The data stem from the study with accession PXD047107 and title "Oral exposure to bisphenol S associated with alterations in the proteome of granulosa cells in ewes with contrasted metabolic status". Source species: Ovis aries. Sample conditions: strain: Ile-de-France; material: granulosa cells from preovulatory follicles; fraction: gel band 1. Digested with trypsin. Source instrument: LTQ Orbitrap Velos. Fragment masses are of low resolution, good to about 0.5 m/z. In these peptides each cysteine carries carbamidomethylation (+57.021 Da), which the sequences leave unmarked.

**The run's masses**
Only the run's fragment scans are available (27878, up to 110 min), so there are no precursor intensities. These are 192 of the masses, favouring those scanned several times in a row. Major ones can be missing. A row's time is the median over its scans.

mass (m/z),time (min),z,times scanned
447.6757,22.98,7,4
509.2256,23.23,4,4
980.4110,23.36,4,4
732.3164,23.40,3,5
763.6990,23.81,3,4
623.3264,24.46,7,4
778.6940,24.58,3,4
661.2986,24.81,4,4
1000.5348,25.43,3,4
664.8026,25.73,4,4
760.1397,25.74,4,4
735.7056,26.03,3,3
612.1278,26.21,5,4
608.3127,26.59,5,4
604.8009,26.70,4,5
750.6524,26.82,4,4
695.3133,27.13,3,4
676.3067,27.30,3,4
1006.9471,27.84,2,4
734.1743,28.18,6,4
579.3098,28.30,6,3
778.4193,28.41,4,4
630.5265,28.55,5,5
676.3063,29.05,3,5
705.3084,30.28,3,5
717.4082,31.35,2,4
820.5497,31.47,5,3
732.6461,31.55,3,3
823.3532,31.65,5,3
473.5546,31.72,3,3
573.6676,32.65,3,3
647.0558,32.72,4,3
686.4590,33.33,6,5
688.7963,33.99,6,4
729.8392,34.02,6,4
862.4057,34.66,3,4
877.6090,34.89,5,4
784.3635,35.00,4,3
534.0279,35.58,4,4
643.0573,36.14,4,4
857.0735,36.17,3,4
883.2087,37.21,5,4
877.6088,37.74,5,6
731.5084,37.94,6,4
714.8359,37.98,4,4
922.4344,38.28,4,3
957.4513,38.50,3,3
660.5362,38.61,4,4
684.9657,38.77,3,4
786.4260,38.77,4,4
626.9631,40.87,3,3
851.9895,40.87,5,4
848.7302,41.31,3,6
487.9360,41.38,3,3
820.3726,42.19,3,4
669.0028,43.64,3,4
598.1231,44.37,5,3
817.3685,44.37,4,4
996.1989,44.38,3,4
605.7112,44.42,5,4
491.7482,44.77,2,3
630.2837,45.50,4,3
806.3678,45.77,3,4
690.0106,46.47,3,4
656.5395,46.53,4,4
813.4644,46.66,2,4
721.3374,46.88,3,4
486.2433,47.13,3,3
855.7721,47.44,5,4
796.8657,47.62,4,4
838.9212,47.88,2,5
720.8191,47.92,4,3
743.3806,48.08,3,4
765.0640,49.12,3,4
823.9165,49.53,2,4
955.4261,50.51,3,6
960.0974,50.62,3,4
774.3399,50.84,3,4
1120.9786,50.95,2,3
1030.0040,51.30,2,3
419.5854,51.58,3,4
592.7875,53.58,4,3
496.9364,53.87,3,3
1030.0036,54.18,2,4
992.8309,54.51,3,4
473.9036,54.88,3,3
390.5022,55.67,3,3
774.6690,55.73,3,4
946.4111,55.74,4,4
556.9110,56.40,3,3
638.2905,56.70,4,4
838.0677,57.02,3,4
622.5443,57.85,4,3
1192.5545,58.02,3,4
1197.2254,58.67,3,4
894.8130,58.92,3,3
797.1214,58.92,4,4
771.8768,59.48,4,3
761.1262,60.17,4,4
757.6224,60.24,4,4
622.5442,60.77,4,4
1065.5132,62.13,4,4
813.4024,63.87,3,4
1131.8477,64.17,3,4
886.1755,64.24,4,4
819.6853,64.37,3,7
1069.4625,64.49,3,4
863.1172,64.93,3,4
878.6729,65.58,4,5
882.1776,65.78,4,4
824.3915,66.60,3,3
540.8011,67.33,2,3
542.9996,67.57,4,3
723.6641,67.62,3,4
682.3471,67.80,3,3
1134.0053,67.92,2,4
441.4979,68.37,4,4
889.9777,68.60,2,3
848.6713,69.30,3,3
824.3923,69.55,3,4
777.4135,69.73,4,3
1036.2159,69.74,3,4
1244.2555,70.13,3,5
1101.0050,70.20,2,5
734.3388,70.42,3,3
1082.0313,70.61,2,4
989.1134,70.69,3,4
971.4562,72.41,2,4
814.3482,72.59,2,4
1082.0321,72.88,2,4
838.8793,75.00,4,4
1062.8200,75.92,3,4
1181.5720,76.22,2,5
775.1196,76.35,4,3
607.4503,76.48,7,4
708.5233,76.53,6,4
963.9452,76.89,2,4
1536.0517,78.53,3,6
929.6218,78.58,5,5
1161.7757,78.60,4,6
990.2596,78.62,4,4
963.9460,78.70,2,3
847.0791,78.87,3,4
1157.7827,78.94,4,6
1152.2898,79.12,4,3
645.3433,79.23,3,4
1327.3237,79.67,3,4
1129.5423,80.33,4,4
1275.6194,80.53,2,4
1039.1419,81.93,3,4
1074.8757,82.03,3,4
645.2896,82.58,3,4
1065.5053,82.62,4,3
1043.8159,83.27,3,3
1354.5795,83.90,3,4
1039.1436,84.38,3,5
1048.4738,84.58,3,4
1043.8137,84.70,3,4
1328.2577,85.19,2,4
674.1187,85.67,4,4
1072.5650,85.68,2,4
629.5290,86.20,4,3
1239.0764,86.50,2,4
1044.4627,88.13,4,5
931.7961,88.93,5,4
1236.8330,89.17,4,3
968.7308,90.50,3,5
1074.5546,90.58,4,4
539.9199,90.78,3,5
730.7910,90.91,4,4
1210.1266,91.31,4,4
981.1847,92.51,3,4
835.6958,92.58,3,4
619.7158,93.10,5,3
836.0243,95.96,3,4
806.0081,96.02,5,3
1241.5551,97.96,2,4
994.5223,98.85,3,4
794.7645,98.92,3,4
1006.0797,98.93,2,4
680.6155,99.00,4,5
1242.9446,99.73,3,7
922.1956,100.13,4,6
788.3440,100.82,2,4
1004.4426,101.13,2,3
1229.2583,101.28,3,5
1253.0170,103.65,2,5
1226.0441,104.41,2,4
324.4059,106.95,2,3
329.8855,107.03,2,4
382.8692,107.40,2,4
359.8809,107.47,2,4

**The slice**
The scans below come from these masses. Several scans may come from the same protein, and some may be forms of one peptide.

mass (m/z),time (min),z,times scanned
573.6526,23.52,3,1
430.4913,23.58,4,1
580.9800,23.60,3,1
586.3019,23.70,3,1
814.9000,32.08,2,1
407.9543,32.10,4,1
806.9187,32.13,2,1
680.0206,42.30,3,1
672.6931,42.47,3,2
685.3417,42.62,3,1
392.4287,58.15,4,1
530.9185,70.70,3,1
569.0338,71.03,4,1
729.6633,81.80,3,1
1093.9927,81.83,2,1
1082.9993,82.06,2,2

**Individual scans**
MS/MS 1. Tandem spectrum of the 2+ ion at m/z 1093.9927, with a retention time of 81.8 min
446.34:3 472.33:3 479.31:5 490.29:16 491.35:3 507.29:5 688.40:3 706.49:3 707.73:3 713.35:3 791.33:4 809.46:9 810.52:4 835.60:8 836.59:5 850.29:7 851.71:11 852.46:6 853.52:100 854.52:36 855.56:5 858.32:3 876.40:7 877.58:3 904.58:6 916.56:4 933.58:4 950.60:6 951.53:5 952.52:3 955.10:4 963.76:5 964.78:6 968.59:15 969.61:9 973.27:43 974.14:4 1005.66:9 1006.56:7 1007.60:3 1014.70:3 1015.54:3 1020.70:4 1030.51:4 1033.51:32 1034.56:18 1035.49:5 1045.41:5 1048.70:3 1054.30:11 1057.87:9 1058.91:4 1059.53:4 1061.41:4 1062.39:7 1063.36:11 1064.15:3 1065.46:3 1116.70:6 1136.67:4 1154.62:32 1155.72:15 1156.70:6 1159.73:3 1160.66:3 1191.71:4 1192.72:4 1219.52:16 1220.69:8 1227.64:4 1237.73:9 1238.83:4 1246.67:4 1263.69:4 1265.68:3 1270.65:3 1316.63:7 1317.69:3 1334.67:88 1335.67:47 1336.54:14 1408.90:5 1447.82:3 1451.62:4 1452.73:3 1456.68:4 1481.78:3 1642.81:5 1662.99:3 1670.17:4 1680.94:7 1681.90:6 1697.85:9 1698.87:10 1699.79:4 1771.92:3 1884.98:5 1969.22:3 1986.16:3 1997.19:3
Proposed sequence: no peptide assigned

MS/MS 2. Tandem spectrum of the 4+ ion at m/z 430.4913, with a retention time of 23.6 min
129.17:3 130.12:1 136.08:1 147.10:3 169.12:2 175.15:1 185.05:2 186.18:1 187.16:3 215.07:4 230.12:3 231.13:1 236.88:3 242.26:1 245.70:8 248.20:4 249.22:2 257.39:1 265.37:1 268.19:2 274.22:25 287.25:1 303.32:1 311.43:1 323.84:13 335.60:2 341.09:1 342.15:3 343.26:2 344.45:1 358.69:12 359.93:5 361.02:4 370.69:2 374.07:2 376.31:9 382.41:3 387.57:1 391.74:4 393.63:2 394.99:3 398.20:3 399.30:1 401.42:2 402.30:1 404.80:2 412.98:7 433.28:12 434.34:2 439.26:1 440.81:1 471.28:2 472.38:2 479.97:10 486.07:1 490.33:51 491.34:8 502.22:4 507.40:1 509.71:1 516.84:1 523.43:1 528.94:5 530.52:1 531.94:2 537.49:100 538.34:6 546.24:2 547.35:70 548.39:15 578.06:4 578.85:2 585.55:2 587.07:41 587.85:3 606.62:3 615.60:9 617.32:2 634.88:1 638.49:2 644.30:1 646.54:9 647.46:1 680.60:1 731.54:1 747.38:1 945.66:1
Proposed sequence: KTKPYIQVDVGGGQTK - 99%
Protein: Endoplasmic reticulum chaperone BIP (JEQ12_013547, A0A6P3EAN0)
Fragment matches: y1-H2O at 129.17, y1 at 147.10, y5(2+) at 245.70, y2 at 248.20, y6(2+) at 274.22, y7(2+) at 323.84, b9(3+) at 358.69, y3 at 376.31, y4 at 433.28, y4 isotope at 434.34, b8(2+) at 479.97, y5 at 490.33, y5 isotope at 491.34, b9(2+) at 537.49, y6 at 547.35, y6 isotope at 548.39, b10-H2O(2+) at 578.06, b10(2+) at 587.07, b11(2+) at 615.60, y7 at 646.54, y7 isotope at 647.46

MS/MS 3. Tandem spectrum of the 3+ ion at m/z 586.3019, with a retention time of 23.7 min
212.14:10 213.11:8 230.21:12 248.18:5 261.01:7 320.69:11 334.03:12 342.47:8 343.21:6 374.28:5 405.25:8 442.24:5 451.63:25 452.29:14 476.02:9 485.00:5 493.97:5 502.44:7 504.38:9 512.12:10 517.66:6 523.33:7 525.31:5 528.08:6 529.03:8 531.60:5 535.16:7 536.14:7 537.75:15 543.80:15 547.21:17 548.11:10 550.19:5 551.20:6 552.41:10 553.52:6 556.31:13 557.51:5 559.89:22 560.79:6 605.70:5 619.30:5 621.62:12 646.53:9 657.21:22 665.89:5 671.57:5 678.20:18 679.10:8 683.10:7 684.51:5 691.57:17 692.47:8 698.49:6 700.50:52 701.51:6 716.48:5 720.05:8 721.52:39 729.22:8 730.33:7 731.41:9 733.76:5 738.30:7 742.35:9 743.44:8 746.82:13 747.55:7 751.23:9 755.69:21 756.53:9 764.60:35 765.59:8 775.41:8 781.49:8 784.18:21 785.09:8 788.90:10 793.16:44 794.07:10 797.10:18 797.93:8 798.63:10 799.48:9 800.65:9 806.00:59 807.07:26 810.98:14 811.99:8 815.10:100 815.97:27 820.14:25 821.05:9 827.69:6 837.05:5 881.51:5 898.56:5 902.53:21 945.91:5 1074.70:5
Relative to scan 2, this peptide measures about 37.95 Da heavier. The peaks in common include scan 2's y2, y6 and y7. Moved by the same mass, divided by the ion's charge: that scan's b9(2+) to 556.31.
Proposed sequence: KTKPYIQVDVGGGQTK + a calcium ion in place of two protons (+37.947 Da) (site open) - 90%
Protein: Endoplasmic reticulum chaperone BIP (JEQ12_013547, A0A6P3EAN0)
Fragment matches: b2-H2O at 212.14, b2 at 230.21, y2 at 248.18, y15(3+) at 543.80, y6 at 547.21, b9(2+) at 556.31, y7 at 646.53, b13(2+) or y13-H2O(2+) at 691.57, y13(2+) at 700.50, b6 at 731.41, b14(2+) or y14-H2O(2+) at 755.69, y14(2+) at 764.60, b15-H2O(2+) at 797.10, b15(2+) at 806.00, y15(2+) at 815.10

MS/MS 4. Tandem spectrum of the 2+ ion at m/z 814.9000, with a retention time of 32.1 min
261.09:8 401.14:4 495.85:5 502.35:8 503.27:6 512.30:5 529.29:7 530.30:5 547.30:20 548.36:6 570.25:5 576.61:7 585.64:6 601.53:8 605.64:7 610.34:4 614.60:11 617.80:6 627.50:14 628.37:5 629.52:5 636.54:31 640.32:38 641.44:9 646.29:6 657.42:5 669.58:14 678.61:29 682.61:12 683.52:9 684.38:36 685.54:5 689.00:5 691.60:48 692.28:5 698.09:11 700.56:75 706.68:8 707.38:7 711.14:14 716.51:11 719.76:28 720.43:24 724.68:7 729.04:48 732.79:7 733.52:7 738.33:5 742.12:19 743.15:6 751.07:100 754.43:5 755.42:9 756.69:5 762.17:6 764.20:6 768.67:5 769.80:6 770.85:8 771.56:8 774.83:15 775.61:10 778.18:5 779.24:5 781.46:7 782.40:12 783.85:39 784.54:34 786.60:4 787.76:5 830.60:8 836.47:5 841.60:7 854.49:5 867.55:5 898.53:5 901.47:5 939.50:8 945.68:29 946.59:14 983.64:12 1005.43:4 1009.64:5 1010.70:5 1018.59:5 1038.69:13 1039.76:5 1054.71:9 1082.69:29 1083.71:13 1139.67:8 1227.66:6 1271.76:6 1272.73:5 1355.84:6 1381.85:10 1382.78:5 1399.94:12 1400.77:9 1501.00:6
Relative to scan 3, the neutral mass is about 128.10 Da lighter. Recurring here: scan 3's y6 and y13(2+). Moved by the same mass, divided by the ion's charge: scan 3's b15(2+) to 742.12 (b14(2+) here).
Proposed sequence: TKPYIQVDVGGGQTK with a calcium ion in place of two protons (+37.947 Da); the site is not settled - 90%
Protein: Endoplasmic reticulum chaperone BIP (JEQ12_013547, A0A6P3EAN0)
Fragment matches: y6 at 547.30, y6 isotope at 548.36, b12(2+) at 627.50, y7-NH3 at 629.52, b13(2+) or y13-H2O(2+) at 691.60, y13(2+) at 700.56, b14(2+) at 742.12, y8-H2O at 781.46, y8-NH3 at 782.40, b7 at 830.60, y9 at 898.53, b8 at 983.64, y10-NH3 at 1009.64, a9 at 1054.71, b9 at 1082.69, b9 isotope at 1083.71, b13 at 1381.85, y13 at 1399.94, y13 isotope at 1400.77

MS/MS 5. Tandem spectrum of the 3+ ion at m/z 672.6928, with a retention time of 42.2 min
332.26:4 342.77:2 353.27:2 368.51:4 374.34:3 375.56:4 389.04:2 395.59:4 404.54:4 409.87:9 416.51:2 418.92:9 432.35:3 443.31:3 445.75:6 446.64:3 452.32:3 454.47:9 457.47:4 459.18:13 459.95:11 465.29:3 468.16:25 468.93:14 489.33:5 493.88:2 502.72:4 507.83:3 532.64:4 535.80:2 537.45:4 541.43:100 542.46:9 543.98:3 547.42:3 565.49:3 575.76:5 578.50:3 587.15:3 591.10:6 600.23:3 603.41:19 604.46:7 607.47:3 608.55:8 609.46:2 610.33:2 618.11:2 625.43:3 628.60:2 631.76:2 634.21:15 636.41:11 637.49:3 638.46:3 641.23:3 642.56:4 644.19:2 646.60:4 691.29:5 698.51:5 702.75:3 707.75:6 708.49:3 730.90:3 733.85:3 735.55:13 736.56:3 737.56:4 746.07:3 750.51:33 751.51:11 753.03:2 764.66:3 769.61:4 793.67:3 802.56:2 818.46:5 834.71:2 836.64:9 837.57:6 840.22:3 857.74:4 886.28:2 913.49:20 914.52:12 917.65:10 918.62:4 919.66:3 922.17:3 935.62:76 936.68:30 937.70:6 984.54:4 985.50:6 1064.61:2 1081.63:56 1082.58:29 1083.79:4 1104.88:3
Proposed sequence: KVTHAVVTVPAYFNDAQR - 99%
Protein: Endoplasmic reticulum chaperone BIP (JEQ12_013547, A0A6P3EAN0)
Fragment matches: y3 at 374.34, b8(2+) at 418.92, y4 at 489.33, b5 at 537.45, y9(2+) at 541.43, y5 at 603.41, y5 isotope at 604.46, b12(2+) at 634.21, b6 at 636.41, b6 isotope at 637.49, b7 at 735.55, b7 isotope at 736.56, y6 at 750.51, y6 isotope at 751.51, b8 at 836.64, b8 isotope at 837.57, y7 at 913.49, y7 isotope at 914.52, b9-H2O at 917.65, b9 at 935.62, b9 isotope at 936.68, y8 at 984.54, y9 at 1081.63, y9 isotope at 1082.58

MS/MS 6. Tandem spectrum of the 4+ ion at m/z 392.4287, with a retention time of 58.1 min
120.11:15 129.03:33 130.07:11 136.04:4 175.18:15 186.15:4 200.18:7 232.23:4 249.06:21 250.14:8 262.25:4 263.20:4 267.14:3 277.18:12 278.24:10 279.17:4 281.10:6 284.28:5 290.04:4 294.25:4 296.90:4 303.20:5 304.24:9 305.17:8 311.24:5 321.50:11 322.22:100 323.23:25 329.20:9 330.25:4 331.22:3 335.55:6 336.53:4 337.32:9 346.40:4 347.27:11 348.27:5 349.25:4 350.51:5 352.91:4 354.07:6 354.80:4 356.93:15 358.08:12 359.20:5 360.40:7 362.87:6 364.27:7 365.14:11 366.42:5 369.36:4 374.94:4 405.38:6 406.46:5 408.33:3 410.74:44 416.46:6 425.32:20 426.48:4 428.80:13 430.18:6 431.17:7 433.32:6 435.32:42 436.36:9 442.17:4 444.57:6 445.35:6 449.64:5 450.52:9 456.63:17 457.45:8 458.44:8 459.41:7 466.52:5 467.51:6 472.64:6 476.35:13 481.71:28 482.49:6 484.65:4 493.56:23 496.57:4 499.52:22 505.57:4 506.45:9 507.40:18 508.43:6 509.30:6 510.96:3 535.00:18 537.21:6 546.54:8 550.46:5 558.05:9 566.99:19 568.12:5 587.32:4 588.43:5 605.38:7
Proposed sequence: no reliable match

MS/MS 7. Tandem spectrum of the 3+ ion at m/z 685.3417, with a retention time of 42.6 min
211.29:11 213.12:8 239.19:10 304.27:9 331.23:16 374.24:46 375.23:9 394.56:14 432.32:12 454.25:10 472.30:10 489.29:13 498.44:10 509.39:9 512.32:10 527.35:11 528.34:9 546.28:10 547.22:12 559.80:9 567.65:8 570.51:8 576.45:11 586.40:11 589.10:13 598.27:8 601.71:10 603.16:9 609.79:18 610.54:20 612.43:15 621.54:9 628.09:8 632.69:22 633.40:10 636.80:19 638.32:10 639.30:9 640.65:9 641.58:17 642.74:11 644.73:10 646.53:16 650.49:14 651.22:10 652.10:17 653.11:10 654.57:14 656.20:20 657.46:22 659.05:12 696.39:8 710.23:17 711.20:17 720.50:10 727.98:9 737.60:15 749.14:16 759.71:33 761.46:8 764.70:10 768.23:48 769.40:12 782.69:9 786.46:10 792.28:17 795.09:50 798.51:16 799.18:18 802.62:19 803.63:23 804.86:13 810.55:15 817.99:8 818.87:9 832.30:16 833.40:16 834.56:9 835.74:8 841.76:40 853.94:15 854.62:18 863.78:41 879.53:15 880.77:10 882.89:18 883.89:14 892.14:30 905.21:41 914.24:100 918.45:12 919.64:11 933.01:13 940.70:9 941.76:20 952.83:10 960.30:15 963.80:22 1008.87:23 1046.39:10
Proposed sequence: KVTHAVVTVPAYFNDAQR with a calcium ion in place of two protons (+37.947 Da) (unlocalised) - 90%
Protein: Endoplasmic reticulum chaperone BIP (JEQ12_013547, A0A6P3EAN0)
Fragment matches: y3 at 374.24, y3 isotope at 375.23, y4 at 527.35, y10(2+) or y16(3+) at 609.79, y13(2+) at 759.71, b14(2+) at 764.70, y14(2+) at 795.09, y15(2+) at 863.78, y16(2+) at 914.24, b17(2+) at 940.70

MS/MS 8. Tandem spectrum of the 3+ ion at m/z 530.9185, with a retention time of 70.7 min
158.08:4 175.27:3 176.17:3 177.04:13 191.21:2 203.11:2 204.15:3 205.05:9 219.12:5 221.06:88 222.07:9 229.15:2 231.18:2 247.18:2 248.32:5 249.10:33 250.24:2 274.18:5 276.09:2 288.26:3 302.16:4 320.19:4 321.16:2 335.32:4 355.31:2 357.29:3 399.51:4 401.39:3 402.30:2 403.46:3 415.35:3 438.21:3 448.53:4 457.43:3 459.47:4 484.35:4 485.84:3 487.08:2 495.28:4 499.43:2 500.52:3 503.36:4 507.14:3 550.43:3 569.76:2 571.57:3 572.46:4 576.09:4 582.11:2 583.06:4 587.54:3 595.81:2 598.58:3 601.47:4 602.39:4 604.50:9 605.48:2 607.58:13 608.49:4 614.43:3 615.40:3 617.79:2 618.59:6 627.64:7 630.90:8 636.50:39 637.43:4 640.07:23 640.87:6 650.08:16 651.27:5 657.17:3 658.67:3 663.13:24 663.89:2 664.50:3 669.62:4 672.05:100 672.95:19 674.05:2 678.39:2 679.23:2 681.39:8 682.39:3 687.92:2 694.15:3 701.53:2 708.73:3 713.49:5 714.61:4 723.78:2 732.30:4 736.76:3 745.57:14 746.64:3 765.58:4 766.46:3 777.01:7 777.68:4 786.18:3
Proposed sequence: TFAPEEISAM[+15.9949]VLTK plus a calcium ion in place of two protons (+37.947 Da), site not determined - 90%
Protein: Endoplasmic reticulum chaperone BIP (JEQ12_013547, A0A6P3EAN0)
Fragment matches: a2 at 221.06, y2 at 248.32, b2 at 249.10, y5 at 607.58, y5 isotope at 608.49, y11(2+) at 636.50, y12-H2O(2+) at 663.13, y12(2+) at 672.05, b6 at 713.49, y13(2+) at 745.57, y7 at 765.58, y7 isotope at 766.46

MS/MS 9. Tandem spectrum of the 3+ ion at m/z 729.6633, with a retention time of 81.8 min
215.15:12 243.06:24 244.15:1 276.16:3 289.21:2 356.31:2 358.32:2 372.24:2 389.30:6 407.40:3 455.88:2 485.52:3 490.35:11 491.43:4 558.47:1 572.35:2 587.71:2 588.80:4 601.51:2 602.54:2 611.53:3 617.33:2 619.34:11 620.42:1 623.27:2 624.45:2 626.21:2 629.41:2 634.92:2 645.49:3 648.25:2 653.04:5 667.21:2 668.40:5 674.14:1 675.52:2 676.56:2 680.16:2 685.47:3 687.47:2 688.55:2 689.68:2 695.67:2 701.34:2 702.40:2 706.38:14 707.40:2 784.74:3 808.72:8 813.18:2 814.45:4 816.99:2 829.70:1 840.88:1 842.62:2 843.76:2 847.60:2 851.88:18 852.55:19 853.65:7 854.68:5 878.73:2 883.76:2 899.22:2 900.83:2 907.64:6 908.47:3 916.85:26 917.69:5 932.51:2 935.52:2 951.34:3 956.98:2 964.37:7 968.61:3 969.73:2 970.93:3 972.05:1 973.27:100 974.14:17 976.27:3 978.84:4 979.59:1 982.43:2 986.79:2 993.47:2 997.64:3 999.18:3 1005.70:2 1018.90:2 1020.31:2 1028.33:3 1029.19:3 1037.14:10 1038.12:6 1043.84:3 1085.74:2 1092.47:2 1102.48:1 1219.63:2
Proposed sequence: IEIESFYEGEDFSETLTR + a sodium ion in place of a proton (+21.982 Da) (site open) - 90%
Protein: Endoplasmic reticulum chaperone BIP (JEQ12_013547, A0A6P3EAN0)
Fragment matches: a2 at 215.15, b2 at 243.06, y2 at 276.16, b3 at 356.31, y3 at 389.30, y4 at 490.35, y4 isotope at 491.43, b5 at 572.35, y10(2+) at 588.80, y5 at 619.34, y5 isotope at 620.42, y6 at 706.38, y6 isotope at 707.40, y13(2+) at 808.72, y14(2+) at 851.88, y15(2+) at 916.85, y8 at 968.61, y8 isotope at 969.73, y16(2+) at 973.27, b8-H2O at 993.47, b10 at 1219.63

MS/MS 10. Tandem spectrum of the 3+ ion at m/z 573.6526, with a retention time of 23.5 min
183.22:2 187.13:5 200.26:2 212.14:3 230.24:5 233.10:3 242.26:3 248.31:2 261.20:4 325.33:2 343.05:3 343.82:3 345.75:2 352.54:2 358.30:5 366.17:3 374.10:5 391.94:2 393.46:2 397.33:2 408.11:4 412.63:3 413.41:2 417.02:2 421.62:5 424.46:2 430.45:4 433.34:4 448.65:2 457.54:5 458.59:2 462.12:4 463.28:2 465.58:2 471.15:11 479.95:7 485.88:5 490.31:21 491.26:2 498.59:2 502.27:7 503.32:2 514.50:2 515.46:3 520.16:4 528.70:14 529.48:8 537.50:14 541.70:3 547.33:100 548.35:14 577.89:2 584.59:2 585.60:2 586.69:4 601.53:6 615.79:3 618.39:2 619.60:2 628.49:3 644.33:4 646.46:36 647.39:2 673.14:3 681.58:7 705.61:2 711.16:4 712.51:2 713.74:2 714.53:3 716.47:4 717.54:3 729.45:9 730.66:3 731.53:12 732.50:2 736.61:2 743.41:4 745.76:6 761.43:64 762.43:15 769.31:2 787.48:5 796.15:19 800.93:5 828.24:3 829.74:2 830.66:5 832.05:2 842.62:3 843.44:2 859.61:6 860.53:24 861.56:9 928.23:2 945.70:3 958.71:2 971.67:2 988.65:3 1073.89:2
Same neutral mass as scan 2, in a different charge state and at about the same time. Recurring here: that scan's b9(2+), y2, y4, y5, y6 and y7.
Proposed sequence: KTKPYIQVDVGGGQTK - 99%
Protein: Endoplasmic reticulum chaperone BIP (JEQ12_013547, A0A6P3EAN0)
Fragment matches: y2 at 248.31, y4 at 433.34, b8-H2O(2+) at 471.15, y5 at 490.31, y5 isotope at 491.26, b9-H2O(2+) or b9-NH3(2+) at 528.70, b9(2+) at 537.50, y6 at 547.33, y6 isotope at 548.35, b5 at 618.39, y7 at 646.46, y7 isotope at 647.39, b6-NH3 at 714.53, b6 at 731.53, b6 isotope at 732.50, y8 at 761.43, y8 isotope at 762.43, y15(2+) at 796.15, b7 at 859.61, y9 at 860.53, y9 isotope at 861.56, b8 at 958.71, y10 at 988.65

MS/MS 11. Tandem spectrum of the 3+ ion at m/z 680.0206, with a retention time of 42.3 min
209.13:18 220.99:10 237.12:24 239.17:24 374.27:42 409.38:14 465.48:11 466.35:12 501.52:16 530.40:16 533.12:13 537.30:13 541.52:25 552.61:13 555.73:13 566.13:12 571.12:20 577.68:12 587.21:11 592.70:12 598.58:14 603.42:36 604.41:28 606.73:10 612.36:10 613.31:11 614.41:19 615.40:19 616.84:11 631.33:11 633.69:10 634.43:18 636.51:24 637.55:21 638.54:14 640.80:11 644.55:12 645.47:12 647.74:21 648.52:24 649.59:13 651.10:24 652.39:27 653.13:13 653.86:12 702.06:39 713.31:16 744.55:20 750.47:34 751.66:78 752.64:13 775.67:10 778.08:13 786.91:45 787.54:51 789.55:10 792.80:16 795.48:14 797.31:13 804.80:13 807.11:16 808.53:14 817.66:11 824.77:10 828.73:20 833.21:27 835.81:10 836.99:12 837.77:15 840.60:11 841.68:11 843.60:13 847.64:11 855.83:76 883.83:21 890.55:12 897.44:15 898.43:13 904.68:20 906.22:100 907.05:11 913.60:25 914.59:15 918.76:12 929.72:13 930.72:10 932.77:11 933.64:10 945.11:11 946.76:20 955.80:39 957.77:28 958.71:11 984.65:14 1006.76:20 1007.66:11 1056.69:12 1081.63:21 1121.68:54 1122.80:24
Proposed sequence: no reliable match

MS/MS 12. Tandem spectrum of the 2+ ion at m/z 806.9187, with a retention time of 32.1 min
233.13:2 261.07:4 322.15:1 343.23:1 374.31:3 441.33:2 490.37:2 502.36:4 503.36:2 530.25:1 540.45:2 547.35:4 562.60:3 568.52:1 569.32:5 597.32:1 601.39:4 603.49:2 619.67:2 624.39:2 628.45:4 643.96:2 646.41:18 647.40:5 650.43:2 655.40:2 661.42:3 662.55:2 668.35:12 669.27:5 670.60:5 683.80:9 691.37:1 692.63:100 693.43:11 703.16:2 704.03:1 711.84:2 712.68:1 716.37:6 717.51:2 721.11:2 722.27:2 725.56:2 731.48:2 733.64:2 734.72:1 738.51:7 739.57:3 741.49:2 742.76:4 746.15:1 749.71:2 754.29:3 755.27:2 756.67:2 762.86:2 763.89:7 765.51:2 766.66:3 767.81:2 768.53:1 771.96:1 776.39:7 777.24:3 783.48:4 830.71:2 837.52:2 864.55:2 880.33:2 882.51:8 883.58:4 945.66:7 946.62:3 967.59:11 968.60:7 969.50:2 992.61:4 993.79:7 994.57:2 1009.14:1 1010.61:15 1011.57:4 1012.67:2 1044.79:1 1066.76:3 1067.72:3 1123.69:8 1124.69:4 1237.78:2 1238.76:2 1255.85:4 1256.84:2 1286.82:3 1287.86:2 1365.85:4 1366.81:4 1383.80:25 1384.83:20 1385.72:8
Compared with scan 4, the neutral mass is about 15.96 Da lighter. Shared peaks include scan 4's b7 and y6. Moved by the same mass, divided by the ion's charge: scan 4's b8 to 967.59, b9 to 1066.76, y9 to 882.51, y13 to 1383.80, y13(2+) to 692.63.
Proposed sequence: TKPYIQVDVGGGQTK + a sodium ion in place of a proton (+21.982 Da) (site open) - 90%
Protein: Endoplasmic reticulum chaperone BIP (JEQ12_013547, A0A6P3EAN0)
Fragment matches: y6 at 547.35, y7-H2O at 628.45, y7 at 646.41, y7 isotope at 647.40, y13(2+) at 692.63, y8-H2O at 765.51, y8 at 783.48, b7 at 830.71, y9-H2O at 864.55, y9 at 882.51, y9 isotope at 883.58, b8 at 967.59, b8 isotope at 968.60, y10-H2O at 992.61, y10 at 1010.61, y10 isotope at 1011.57, b9 at 1066.76, b9 isotope at 1067.72, y11 or b10 at 1123.69, b12 at 1237.78, y12 at 1286.82, y12 isotope at 1287.86, y13 at 1383.80, y13 isotope at 1384.83

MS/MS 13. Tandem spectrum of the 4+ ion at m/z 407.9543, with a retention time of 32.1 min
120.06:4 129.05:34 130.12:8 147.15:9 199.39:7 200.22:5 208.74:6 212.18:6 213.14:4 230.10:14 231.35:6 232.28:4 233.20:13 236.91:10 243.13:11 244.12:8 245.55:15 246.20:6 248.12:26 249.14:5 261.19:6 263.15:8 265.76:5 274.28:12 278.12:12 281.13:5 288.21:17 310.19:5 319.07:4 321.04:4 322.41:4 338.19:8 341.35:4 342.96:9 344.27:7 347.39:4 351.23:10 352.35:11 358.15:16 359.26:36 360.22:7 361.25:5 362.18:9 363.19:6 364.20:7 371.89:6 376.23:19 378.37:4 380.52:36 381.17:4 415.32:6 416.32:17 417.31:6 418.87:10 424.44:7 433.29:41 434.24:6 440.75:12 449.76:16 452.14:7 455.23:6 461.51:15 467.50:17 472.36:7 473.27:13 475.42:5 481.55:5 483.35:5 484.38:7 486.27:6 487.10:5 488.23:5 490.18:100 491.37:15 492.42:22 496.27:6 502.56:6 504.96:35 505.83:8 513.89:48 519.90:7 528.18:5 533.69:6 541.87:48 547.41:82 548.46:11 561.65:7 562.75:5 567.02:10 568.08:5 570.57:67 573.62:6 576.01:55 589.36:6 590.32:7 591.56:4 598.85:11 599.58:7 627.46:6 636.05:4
Proposed sequence: no reliable match

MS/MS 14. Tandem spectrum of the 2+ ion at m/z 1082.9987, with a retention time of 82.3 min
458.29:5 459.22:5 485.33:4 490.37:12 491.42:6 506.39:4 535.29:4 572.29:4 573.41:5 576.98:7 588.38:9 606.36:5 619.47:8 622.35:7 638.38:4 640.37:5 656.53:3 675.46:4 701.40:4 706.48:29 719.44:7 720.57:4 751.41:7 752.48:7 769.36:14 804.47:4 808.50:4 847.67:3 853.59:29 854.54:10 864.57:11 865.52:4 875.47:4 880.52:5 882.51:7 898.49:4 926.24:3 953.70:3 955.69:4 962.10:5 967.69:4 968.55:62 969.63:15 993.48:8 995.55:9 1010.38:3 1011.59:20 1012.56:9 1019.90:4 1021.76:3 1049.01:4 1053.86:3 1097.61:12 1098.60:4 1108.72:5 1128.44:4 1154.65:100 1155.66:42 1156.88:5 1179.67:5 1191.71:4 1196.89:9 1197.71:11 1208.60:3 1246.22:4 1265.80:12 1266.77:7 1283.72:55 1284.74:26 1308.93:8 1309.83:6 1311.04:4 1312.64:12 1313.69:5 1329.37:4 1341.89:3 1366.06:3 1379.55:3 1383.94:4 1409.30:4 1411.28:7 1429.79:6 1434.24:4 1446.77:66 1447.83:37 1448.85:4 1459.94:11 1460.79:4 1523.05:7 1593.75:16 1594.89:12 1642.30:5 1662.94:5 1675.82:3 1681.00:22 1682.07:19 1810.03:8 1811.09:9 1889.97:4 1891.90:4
Against scan 9, the neutral mass is about 21.99 Da lighter. Recurring here: scan 9's b5, y4, y5, y6 and y8. Shifted by that mass, divided by the ion's charge: that scan's b10 to 1197.71, y16(2+) to 962.10.
Proposed sequence: IEIESFYEGEDFSETLTR - 99%
Protein: Endoplasmic reticulum chaperone BIP (JEQ12_013547, A0A6P3EAN0)
Fragment matches: b4 at 485.33, y4 at 490.37, b5 at 572.29, y5 at 619.47, b6-H2O at 701.40, y6 at 706.48, b6 at 719.44, y7 at 853.59, b7-H2O at 864.57, b7 at 882.51, y16(2+) at 962.10, y8 at 968.55, y8 isotope at 969.63, b8-H2O at 993.48, b8 at 1011.59, b8 isotope at 1012.56, y9 at 1097.61, y9 isotope at 1098.60, y10 at 1154.65, y10 isotope at 1155.66, b10-H2O at 1179.67, b10 at 1197.71, y11 at 1283.72, y11 isotope at 1284.74, b11 at 1312.64, b11 isotope at 1313.69, y12-NH3 at 1429.79, y12 at 1446.77, y12 isotope at 1447.83, y13 at 1593.75, y13 isotope at 1594.89, b14 at 1675.82, y14 at 1681.00, y14 isotope at 1682.07, y15 at 1810.03, y15 isotope at 1811.09, b16 at 1889.97

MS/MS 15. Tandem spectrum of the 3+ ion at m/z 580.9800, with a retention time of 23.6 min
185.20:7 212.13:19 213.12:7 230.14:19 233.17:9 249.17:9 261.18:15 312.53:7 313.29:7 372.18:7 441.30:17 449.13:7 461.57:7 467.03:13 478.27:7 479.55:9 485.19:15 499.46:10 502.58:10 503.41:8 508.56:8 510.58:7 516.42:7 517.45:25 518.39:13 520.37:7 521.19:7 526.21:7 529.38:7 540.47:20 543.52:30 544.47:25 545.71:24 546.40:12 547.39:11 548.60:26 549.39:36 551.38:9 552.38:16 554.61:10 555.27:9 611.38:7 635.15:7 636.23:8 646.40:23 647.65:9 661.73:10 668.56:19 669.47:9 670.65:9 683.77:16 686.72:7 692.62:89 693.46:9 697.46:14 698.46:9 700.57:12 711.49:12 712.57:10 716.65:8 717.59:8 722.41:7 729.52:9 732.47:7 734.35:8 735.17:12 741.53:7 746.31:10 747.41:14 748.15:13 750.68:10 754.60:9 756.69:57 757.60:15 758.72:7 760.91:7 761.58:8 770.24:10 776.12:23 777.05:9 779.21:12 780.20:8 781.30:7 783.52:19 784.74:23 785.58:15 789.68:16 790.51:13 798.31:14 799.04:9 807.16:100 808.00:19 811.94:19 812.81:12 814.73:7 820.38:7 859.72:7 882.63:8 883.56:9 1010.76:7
Against scan 10, the neutral mass is about 21.98 Da heavier. The peaks in common include scan 10's b7 and y7. Moved by the same mass, divided by the ion's charge: scan 10's b9(2+) to 548.60, y8 to 783.52, y9 to 882.63, y15(2+) to 807.16.
Proposed sequence: KTKPYIQVDVGGGQTK with a sodium ion in place of a proton (+21.982 Da); the site is not settled - 90%
Protein: Endoplasmic reticulum chaperone BIP (JEQ12_013547, A0A6P3EAN0)
Fragment matches: b2 or y2-H2O at 230.14, y6-H2O at 529.38, b9(2+) at 548.60, y7 at 646.40, y13(2+) at 692.62, b14(2+) or y14-H2O(2+) at 747.41, y14(2+) at 756.69, y8 at 783.52, y15(2+) at 807.16, b7 at 859.72, y9 at 882.63

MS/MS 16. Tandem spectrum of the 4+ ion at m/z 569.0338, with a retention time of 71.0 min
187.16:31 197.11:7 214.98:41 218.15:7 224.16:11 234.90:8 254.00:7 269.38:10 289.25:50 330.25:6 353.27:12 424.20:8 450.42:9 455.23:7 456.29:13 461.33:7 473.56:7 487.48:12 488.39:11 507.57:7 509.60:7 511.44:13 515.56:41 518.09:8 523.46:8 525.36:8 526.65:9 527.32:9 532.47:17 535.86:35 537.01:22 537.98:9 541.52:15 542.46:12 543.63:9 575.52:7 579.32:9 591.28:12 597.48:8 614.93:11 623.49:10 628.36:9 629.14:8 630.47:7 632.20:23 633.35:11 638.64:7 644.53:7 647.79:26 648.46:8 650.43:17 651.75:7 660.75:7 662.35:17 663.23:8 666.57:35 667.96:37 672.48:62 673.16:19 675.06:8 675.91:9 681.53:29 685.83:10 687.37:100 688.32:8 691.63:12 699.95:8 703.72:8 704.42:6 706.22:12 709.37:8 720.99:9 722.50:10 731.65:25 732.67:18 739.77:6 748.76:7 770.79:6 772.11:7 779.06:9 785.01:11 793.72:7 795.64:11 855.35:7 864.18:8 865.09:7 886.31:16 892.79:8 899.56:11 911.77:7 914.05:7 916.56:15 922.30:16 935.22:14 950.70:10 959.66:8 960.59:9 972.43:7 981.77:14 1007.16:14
Proposed sequence: ITPSYVAFTPEGERLIGDAAK and a calcium ion in place of two protons (+37.947 Da), position not fixed by the fragments - 90%
Protein: Endoplasmic reticulum chaperone BIP (JEQ12_013547, A0A6P3EAN0)
Fragment matches: a2 at 187.16, b2-H2O at 197.11, b2 at 214.98, y2 at 218.15, y3 at 289.25, y5 at 461.33, y10(2+) at 515.56, y7 at 687.37, y7 isotope at 688.32, y18(2+) at 981.77

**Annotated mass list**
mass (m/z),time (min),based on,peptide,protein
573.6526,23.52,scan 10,KTKPYIQVDVGGGQTK,Endoplasmic reticulum chaperone BIP (A0A6P3EAN0)
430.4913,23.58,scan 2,KTKPYIQVDVGGGQTK,Endoplasmic reticulum chaperone BIP (A0A6P3EAN0)
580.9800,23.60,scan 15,"KTKPYIQVDVGGGQTK, carrying a sodium ion in place of a proton (+21.982 Da) at an undetermined site",Endoplasmic reticulum chaperone BIP (A0A6P3EAN0)
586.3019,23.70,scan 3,"KTKPYIQVDVGGGQTK plus a calcium ion in place of two protons (+37.947 Da), site not determined",Endoplasmic reticulum chaperone BIP (A0A6P3EAN0)
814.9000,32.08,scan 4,"TKPYIQVDVGGGQTK and a calcium ion in place of two protons (+37.947 Da), position not fixed by the fragments",Endoplasmic reticulum chaperone BIP (A0A6P3EAN0)
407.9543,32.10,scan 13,unknown,-
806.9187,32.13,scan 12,"TKPYIQVDVGGGQTK and a sodium ion in place of a proton (+21.982 Da), position not fixed by the fragments",Endoplasmic reticulum chaperone BIP (A0A6P3EAN0)
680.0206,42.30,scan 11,unknown,-
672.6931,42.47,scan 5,KVTHAVVTVPAYFNDAQR,Endoplasmic reticulum chaperone BIP (A0A6P3EAN0)
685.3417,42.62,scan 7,KVTHAVVTVPAYFNDAQR + a calcium ion in place of two protons (+37.947 Da) (site open),Endoplasmic reticulum chaperone BIP (A0A6P3EAN0)
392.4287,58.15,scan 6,unknown,-
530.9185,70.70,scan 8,TFAPEEISAM[+15.9949]VLTK with a calcium ion in place of two protons (+37.947 Da) (unlocalised),Endoplasmic reticulum chaperone BIP (A0A6P3EAN0)
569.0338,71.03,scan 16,ITPSYVAFTPEGERLIGDAAK with a calcium ion in place of two protons (+37.947 Da) (unlocalised),Endoplasmic reticulum chaperone BIP (A0A6P3EAN0)
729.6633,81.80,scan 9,"IEIESFYEGEDFSETLTR, carrying a sodium ion in place of a proton (+21.982 Da) at an undetermined site",Endoplasmic reticulum chaperone BIP (A0A6P3EAN0)
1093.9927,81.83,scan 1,unknown,-
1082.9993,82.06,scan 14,IEIESFYEGEDFSETLTR,Endoplasmic reticulum chaperone BIP (A0A6P3EAN0)

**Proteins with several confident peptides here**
- Scans 2, 3, 4, 5, 7, 8, 9, 10, 12, 14, 15 and 16: 6 peptides of Endoplasmic reticulum chaperone BIP (JEQ12_013547, A0A6P3EAN0). These scans cover residues 62-82, 124-153, 165-182 and 308-325 of its 655 residues.